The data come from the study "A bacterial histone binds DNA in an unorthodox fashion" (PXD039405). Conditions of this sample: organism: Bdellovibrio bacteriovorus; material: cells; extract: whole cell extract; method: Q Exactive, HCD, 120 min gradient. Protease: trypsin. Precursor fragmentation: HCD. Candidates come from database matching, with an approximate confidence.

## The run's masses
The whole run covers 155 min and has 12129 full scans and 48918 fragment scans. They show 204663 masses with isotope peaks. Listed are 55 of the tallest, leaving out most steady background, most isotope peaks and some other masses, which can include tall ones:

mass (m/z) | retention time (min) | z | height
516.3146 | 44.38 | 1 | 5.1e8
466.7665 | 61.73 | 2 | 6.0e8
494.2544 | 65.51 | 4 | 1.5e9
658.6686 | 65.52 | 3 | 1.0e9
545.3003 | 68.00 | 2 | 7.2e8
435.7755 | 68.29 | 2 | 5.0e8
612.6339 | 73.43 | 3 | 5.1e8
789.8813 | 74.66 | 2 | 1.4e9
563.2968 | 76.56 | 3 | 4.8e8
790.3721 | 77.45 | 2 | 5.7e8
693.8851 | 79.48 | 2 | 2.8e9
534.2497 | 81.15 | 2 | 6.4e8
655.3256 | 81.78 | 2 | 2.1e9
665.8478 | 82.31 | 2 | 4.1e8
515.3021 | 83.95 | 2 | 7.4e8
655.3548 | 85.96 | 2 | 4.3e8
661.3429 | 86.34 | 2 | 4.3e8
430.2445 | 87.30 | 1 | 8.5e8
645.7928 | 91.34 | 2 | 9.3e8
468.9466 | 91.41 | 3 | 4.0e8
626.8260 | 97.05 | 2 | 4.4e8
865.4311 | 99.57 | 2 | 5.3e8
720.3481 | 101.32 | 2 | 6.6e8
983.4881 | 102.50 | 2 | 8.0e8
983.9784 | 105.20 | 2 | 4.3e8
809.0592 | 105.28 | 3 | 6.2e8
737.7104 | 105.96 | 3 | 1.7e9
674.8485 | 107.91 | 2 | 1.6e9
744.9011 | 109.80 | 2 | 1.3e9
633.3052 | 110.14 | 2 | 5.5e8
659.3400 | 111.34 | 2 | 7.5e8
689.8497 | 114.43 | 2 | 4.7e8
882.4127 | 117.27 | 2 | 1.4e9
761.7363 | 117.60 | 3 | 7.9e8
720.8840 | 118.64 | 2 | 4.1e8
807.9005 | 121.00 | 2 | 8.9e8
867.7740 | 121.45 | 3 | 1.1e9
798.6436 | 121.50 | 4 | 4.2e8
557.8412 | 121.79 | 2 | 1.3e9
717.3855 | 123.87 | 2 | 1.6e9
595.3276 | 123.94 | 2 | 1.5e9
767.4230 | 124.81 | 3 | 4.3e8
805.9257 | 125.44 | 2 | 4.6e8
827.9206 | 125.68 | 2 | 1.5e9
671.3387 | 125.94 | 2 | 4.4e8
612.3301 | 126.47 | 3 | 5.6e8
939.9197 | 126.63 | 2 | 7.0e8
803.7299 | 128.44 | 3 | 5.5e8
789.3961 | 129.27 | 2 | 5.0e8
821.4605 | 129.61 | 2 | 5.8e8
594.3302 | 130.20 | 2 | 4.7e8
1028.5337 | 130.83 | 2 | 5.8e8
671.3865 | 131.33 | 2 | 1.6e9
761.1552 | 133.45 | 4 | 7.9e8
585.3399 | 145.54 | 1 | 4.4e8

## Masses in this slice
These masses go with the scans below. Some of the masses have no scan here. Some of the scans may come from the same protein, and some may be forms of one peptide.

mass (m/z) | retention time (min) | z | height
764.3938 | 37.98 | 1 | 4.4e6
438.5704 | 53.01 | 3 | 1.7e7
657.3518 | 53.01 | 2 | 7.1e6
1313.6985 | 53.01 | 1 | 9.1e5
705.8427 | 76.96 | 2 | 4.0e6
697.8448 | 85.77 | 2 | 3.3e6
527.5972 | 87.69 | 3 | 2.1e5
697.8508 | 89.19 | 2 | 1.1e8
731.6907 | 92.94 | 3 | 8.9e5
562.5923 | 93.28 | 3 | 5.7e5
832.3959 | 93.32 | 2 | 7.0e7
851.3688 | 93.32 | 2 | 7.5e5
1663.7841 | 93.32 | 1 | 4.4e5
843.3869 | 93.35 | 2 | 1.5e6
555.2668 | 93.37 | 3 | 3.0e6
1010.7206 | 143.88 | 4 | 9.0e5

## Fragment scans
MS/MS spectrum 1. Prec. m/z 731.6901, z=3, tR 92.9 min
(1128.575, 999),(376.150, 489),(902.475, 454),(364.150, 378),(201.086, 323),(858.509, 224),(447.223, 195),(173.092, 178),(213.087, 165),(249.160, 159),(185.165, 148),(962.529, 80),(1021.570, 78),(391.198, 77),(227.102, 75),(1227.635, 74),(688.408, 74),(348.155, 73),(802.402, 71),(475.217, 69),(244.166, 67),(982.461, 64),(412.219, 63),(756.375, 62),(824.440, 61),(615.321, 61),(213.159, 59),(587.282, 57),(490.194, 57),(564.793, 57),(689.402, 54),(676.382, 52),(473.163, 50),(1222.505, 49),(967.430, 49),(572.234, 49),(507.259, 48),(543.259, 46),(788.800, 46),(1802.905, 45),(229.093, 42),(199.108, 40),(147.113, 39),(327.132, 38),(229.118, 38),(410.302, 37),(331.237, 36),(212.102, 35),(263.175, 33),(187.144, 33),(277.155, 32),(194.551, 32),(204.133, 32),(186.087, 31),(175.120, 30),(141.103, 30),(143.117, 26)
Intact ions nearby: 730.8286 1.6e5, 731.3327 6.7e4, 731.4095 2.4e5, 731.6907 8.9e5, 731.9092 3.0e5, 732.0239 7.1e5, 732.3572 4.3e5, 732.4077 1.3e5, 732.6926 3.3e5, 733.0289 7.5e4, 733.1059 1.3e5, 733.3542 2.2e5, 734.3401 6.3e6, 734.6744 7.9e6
Peptide: AEYINPDYVPEPEK[+57.0215]MNVK (confidence 0.35); or something unlisted (confidence 0.65)
From: Citrate synthase (cit, Q6MK98), if the peptide is right
Assigned peaks:
1128.58	y9
376.15	internal PDY
902.48	y7
364.15	b3
201.09	b2
173.09	a2
213.09	internal PD
249.16	internal YI-CO
391.20	internal YIN
227.10	internal PE
1227.64	y10
475.22	internal PDYV
412.22	internal PEK[+57.0215]
756.38	internal PEK[+57.0215]MNV
490.19	internal NPDY
564.79	y9²⁺
676.38	y5
507.26	y8-H2O²⁺
543.26	internal PEK[+57.0215]M
199.11	internal PE-CO
147.11	y1
327.13	internal NPD
212.10	internal NP
277.16	internal YI

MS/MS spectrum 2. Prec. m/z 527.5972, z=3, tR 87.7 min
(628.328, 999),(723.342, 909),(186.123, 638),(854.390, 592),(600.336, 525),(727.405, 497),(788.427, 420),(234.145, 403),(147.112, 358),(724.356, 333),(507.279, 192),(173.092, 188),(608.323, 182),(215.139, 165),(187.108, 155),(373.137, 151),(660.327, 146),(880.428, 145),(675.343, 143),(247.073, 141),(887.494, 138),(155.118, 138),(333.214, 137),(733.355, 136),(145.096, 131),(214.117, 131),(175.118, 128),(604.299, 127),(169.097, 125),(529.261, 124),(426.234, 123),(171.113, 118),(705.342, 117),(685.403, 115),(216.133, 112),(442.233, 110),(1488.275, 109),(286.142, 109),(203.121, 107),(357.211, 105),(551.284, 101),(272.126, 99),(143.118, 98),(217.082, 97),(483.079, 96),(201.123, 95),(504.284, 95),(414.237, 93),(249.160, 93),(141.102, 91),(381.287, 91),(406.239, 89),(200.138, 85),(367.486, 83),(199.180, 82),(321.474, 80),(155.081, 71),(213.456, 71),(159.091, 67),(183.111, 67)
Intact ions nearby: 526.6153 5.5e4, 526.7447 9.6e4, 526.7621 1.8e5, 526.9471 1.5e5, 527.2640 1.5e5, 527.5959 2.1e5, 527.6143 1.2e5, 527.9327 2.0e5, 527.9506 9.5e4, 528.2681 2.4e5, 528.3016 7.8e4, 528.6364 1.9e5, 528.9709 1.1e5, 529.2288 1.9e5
Peptide: K[+58.0055]GLDGVVMDTSSVSK (confidence 0.75); or something unlisted (confidence 0.25)
From: Citrate synthase (cit, Q6MK98), if the peptide is right
Assigned peaks:
628.33	b6
723.34	y7
854.39	y8
600.34	a6
727.41	b7
234.15	y2
147.11	y1
507.28	y5
608.32	y6
187.11	internal SV
660.33	y13-H2O²⁺
247.07	internal MD
333.21	y3
169.10	internal SV-H2O
529.26	b5
171.11	internal GL
705.34	y7-H2O
216.13	a2
357.21	b3
272.13	internal DGV
143.12	internal GL-CO
217.08	internal DT

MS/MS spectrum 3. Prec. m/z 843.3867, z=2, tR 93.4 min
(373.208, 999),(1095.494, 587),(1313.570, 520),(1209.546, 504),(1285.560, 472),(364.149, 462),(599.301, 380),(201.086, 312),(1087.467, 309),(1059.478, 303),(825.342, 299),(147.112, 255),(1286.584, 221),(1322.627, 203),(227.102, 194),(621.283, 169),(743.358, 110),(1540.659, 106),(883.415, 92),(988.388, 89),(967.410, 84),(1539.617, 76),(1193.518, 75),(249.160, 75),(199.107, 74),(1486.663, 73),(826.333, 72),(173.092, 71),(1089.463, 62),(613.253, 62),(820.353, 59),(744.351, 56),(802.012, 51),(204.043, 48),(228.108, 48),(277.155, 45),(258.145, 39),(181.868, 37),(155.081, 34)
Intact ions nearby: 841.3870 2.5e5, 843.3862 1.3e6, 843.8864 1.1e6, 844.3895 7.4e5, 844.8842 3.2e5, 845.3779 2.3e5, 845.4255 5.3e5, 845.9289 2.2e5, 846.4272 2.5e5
Peptide: AEYINPDYVPEPEK + a sodium ion in place of a proton (+21.982 Da) (site open) (confidence 0.90)
From: Citrate synthase (cit, Q6MK98)
Assigned peaks:
373.21	y3
1095.49	y9
1313.57	b11
1209.55	y10
1285.56	a11
364.15	b3
599.30	y5
201.09	b2
1087.47	b9
1059.48	a9
825.34	b7
147.11	y1
1322.63	y11
227.10	internal PE
988.39	b8
249.16	internal YI-CO
199.11	internal PE-CO
173.09	a2
277.16	internal YI
258.15	y2-H2O

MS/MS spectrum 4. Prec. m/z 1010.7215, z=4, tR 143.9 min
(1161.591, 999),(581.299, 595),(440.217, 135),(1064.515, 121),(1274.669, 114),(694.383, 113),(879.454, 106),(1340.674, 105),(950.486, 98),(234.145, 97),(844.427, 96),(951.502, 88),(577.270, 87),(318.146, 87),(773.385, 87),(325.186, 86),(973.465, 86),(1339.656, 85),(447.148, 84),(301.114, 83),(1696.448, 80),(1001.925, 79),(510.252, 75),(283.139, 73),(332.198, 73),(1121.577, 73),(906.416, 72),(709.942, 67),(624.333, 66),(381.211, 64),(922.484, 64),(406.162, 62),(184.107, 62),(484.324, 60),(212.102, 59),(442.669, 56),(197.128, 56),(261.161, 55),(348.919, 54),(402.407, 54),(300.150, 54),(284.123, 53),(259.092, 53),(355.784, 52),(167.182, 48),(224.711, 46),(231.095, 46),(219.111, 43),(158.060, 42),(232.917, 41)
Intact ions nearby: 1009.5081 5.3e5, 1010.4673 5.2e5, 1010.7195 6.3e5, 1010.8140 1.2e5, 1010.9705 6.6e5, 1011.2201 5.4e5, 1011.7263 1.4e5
Peptide: GYPVQDLAENC[+57.0215]SFEEVAFLMYNGELPNAGQLAEFSK with an M+2 precursor (confidence 0.75); or GYPVQDLAENC[+57.0215]SFEEVAFLMYN[+0.9840]GELPNAGQLAEFSK with an M+1 precursor (confidence 0.10)
Either deamidation, or the instrument picked a heavier isotope.
From: Citrate synthase (cit, Q6MK98)
Assigned peaks (first sequence):
1161.59	y11
581.30	y5
440.22	internal PVQD
1274.67	y12
694.38	y6
879.45	y8
950.49	y9
234.15	y2
844.43	b8
318.15	b3
773.39	b7
325.19	internal PVQ
973.47	b9
301.11	internal NGE
510.25	y4
283.14	internal PNA
332.20	internal AFL
624.33	internal PVQDLA
381.21	y3
406.16	internal FEE
184.11	internal PN-CO
212.10	internal PN
197.13	internal PV
261.16	internal FL
259.09	internal EE
219.11	internal AF

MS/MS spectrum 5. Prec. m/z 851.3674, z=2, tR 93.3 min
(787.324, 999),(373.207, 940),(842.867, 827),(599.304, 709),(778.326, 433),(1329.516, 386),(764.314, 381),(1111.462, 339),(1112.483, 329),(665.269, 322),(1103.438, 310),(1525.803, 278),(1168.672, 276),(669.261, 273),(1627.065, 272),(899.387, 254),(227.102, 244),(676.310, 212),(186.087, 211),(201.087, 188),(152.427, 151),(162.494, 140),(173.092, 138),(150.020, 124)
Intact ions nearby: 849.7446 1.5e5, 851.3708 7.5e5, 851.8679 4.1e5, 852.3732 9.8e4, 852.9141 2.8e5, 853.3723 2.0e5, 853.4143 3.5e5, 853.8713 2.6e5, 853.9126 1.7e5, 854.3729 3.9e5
Peptide: AEYINPDYVPEPEK and a calcium ion in place of two protons (+37.947 Da), position not fixed by the fragments (confidence 0.40); or something unlisted (confidence 0.60)
From: Citrate synthase (cit, Q6MK98), if the peptide is right
Assigned peaks:
373.21	y3
599.30	y5
1111.46	y9
1103.44	b9
227.10	internal PE
201.09	b2
173.09	a2

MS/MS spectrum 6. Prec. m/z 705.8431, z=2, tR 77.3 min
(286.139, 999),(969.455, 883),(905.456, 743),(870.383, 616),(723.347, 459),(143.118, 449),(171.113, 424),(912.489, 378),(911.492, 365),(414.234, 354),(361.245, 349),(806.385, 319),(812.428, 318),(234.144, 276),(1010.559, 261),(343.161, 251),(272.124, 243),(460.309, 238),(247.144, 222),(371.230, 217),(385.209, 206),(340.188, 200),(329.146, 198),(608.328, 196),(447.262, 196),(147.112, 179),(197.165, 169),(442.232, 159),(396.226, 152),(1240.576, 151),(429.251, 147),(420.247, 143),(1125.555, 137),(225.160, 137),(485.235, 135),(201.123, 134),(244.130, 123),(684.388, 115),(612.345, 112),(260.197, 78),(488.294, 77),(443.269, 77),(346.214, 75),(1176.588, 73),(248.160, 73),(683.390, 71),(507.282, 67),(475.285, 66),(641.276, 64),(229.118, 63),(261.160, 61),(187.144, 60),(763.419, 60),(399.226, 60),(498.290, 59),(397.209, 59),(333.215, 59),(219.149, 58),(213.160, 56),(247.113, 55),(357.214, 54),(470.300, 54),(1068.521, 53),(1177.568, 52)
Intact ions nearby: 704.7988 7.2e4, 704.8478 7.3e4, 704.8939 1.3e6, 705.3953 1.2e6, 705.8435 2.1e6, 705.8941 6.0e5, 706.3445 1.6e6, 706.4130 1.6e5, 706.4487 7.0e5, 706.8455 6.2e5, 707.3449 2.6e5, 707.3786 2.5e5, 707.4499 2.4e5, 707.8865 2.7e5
Peptide: GLDGVVM[+15.9949]DTSSVSK (confidence 0.99)
From: Citrate synthase (cit, Q6MK98)
Assigned peaks:
286.14	b3
969.46	y9
905.46	y9-CH4SO
870.38	y8
723.35	y7
143.12	a2
171.11	b2
414.23	a5
806.39	y8-CH4SO
234.14	y2
343.16	b4
272.12	internal DGV
385.21	internal LDGV
608.33	y6
147.11	y1
442.23	b5
1240.58	y12
420.25	y4
1125.56	y11
485.24	y9²⁺
201.12	internal LD-CO
507.28	y5
229.12	internal LD
333.22	y3
247.11	internal VM[+15.9949]
1068.52	y10
Further peaks fit a co-eluting peptide: LGDIVVEAHNITK (2+), giving y2 248.16, y3 361.25, b4 399.23, y4 475.29, b5 498.29, y5 612.35, y7 812.43, y8 911.49, y9 1010.56

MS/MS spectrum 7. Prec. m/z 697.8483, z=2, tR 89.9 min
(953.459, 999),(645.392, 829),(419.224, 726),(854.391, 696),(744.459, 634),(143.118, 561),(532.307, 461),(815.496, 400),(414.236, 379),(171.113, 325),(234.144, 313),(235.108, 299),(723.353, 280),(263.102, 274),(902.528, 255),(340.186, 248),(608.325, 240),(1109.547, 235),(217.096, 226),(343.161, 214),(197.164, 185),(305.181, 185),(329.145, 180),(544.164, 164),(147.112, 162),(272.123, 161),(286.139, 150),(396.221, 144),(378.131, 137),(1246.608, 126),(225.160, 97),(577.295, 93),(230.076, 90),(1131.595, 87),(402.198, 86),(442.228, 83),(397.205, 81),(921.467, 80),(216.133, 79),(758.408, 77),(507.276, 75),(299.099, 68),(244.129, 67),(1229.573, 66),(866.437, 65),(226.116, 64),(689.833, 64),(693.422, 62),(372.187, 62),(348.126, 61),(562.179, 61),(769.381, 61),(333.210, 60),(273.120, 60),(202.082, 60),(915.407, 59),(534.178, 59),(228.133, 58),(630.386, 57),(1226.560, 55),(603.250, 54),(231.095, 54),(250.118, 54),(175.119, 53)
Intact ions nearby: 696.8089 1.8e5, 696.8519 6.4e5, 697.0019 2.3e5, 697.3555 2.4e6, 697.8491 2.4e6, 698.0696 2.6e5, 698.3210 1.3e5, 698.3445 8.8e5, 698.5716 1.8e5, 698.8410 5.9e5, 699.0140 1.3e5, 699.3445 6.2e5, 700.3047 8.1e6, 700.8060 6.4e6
Compared with scan 6, this peptide measures about 15.99 Da lighter. Shared peaks include scan 6's b4, b5, y1, y2, y3, y5, y6 and y7. Moved by the same mass: that scan's y8 to 854.39, y9 to 953.46, y11 to 1109.55.
Peptide: GLDGVVMDTSSVSK (confidence 0.99)
From: Citrate synthase (cit, Q6MK98)
Assigned peaks:
953.46	y9
854.39	y8
143.12	a2
414.24	a5
171.11	b2
234.14	y2
723.35	y7
608.33	y6
1109.55	y11
343.16	b4
147.11	y1
272.12	internal DGV
286.14	b3
442.23	b5
216.13	y2-H2O
507.28	y5
333.21	y3

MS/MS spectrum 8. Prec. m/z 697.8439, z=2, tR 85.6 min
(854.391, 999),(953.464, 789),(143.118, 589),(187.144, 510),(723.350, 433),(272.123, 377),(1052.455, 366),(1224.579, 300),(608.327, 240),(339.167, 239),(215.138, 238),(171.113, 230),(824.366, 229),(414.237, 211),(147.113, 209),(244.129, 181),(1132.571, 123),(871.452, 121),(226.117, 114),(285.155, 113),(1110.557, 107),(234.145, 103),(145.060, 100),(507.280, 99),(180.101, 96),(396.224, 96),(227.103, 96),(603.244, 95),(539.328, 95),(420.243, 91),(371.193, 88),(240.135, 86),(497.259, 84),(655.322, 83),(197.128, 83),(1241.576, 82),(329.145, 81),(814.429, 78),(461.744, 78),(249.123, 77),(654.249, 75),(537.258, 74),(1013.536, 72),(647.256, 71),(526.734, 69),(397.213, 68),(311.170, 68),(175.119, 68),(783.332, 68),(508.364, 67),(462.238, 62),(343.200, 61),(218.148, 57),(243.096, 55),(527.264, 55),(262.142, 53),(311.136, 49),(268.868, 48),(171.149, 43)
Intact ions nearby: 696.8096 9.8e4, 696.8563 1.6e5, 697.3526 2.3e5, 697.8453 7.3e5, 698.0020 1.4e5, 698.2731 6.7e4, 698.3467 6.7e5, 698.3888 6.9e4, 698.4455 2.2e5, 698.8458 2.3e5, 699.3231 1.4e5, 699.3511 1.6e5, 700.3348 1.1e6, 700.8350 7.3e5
Same precursor as scan 7, but 4 min earlier. Shared peaks include that scan's b2, y1, y2, y5, y6, y7, y8 and y9.
Peptide: GLDGVVMDTSSVSK (confidence 0.99)
From: Citrate synthase (cit, Q6MK98)
Assigned peaks:
854.39	y8
953.46	y9
143.12	a2
723.35	y7
272.12	internal DGV
1224.58	y12
608.33	y6
171.11	b2
147.11	y1
234.15	y2
507.28	y5
420.24	y4
371.19	internal DGVV

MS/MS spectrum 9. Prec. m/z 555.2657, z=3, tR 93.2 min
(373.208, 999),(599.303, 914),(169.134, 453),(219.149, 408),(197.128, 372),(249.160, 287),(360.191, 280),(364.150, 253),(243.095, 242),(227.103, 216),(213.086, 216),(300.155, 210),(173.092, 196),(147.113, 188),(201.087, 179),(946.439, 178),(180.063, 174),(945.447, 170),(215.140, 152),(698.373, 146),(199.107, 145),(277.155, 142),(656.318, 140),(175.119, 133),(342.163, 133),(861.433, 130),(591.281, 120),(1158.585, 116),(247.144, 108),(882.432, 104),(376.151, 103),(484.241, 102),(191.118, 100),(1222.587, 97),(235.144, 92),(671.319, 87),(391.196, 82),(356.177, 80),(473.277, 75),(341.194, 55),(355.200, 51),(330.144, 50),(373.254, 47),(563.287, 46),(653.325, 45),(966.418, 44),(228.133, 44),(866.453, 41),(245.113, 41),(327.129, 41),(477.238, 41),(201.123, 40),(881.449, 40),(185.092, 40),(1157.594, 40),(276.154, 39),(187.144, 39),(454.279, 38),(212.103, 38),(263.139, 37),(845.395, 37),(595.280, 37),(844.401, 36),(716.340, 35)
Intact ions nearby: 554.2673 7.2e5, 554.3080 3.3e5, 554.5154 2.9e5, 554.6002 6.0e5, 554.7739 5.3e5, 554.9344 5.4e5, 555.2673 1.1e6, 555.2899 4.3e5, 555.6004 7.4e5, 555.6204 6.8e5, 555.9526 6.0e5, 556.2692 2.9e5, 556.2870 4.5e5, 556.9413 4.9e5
Against scan 3, the neutral mass is about 21.98 Da lighter. Recurring here: scan 3's b2, b3, y1, y3 and y5. Shifted by that mass: that scan's b8 to 966.42.
Peptide: AEYINPDYVPEPEK (confidence 0.99)
From: Citrate synthase (cit, Q6MK98)
Assigned peaks:
373.21	y3
599.30	y5
360.19	internal YVP
364.15	b3
300.16	y5²⁺
173.09	a2
147.11	y1
201.09	b2
698.37	y6
861.43	y7
591.28	b5
376.15	internal PDY
484.24	y4-H2O
391.20	internal YIN
356.18	y3-NH3
355.20	y3-H2O
966.42	b8
327.13	internal NPD
477.24	b4
276.15	y2
844.40	y7-NH3

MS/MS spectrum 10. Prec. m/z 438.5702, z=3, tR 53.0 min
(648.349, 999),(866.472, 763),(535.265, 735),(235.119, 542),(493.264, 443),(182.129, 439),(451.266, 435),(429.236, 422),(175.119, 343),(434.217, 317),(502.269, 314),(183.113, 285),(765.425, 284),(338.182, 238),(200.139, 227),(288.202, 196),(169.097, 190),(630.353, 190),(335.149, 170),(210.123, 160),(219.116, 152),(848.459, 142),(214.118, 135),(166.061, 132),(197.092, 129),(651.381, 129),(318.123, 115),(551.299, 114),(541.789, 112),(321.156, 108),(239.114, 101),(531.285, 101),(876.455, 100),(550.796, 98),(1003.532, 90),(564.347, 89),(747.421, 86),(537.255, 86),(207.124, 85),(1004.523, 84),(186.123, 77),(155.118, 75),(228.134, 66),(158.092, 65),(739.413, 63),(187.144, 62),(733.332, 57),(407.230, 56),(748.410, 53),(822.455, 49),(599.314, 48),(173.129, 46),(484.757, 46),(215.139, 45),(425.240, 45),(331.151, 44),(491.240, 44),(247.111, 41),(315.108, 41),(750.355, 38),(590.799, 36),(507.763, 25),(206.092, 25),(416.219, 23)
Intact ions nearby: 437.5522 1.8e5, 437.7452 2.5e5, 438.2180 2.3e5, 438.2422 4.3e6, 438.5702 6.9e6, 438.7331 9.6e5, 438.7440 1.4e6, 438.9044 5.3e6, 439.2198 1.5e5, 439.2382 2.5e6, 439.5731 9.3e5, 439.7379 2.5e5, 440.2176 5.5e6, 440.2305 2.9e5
Peptide: VNPHTNSLIYR (confidence 0.99)
From: Citrate synthase (cit, Q6MK98)
Assigned peaks:
866.47	y7
493.26	y8-H2O²⁺
451.27	y3
175.12	y1
502.27	y8²⁺
765.43	y6
338.18	y2
848.46	y7-H2O
214.12	b2
197.09	b2-NH3
651.38	y5
551.30	y9²⁺ iso1
541.79	y9-H2O²⁺
321.16	y2-NH3
550.80	y9²⁺
1003.53	y8
564.35	y4
747.42	y6-H2O
186.12	a2
158.09	y1-NH3
733.33	b7-NH3
750.36	b7

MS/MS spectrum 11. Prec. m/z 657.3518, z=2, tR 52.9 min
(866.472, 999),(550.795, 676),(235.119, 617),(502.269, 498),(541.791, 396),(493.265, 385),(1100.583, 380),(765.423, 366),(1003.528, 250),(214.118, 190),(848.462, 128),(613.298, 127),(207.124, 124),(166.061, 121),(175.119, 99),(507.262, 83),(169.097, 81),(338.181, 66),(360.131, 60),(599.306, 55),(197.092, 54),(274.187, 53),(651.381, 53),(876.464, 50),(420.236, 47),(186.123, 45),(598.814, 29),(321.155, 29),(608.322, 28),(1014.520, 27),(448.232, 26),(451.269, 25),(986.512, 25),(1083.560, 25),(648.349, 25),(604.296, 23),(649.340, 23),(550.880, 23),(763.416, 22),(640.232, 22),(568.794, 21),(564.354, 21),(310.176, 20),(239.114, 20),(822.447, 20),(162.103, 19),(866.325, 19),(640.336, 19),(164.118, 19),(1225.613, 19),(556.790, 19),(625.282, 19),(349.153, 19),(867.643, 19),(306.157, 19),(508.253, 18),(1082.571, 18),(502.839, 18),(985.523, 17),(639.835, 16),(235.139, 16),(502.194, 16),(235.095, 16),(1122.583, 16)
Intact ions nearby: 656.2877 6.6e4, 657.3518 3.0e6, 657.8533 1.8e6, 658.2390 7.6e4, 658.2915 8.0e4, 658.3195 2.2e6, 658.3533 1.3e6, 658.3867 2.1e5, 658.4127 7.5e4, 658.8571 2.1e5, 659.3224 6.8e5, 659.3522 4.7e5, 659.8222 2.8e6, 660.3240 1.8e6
Same neutral mass as scan 10, at another charge and at about the same time. The peaks in common include scan 10's y3, y4, y5, y6, y7, y8, y8²⁺ and y9²⁺.
Peptide: VNPHTNSLIYR (confidence 0.99)
From: Citrate synthase (cit, Q6MK98)
Assigned peaks:
866.47	y7
550.80	y9²⁺
235.12	internal PH
502.27	y8²⁺
541.79	y9-H2O²⁺
493.27	y8-H2O²⁺
1100.58	y9
765.42	y6
1003.53	y8
214.12	b2
848.46	y7-H2O
207.12	internal PH-CO
175.12	y1
338.18	y2
599.31	y10-NH3²⁺
197.09	b2-NH3
651.38	y5
420.24	a4
186.12	a2
598.81	y10-H2O²⁺
321.16	y2-NH3
448.23	b4
451.27	y3
986.51	y8-NH3
1083.56	y9-NH3
648.35	parent-H2O²⁺
564.35	y4
239.11	internal HT
1082.57	y9-H2O
985.52	y8-H2O

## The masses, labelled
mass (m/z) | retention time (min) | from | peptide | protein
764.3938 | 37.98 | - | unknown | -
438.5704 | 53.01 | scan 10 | VNPHTNSLIYR | cit
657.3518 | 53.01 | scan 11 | VNPHTNSLIYR | cit
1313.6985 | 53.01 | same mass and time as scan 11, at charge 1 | VNPHTNSLIYR | cit
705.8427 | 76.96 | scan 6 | GLDGVVM[+15.9949]DTSSVSK | cit
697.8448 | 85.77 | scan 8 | GLDGVVMDTSSVSK | cit
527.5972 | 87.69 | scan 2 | K[+58.0055]GLDGVVMDTSSVSK (uncertain) | cit, if the peptide is right
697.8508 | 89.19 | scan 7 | GLDGVVMDTSSVSK | cit
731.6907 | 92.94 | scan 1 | AEYINPDYVPEPEK[+57.0215]MNVK (only a guess) | cit, if the peptide is right
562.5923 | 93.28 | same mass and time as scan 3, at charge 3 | AEYINPDYVPEPEK and a sodium ion in place of a proton (+21.982 Da), position not fixed by the fragments | cit
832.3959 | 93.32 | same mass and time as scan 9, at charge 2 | AEYINPDYVPEPEK | cit
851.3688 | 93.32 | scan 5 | AEYINPDYVPEPEK with a calcium ion in place of two protons (+37.947 Da); the site is not settled (only a guess) | cit, if the peptide is right
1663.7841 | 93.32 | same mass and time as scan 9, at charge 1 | AEYINPDYVPEPEK | cit
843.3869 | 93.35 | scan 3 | AEYINPDYVPEPEK plus a sodium ion in place of a proton (+21.982 Da), site not determined | cit
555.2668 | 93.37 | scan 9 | AEYINPDYVPEPEK | cit
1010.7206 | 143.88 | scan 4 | GYPVQDLAENC[+57.0215]SFEEVAFLMYNGELPNAGQLAEFSK with an M+2 precursor (uncertain) | cit

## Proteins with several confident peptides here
- Scans 3, 4, 6, 7, 8, 9, 10 and 11: 4 peptides of Citrate synthase (cit, Q6MK98). These scans cover residues 2-15 and 21-81 of its 388 residues. Scans 1, 2 and 5 may belong here too.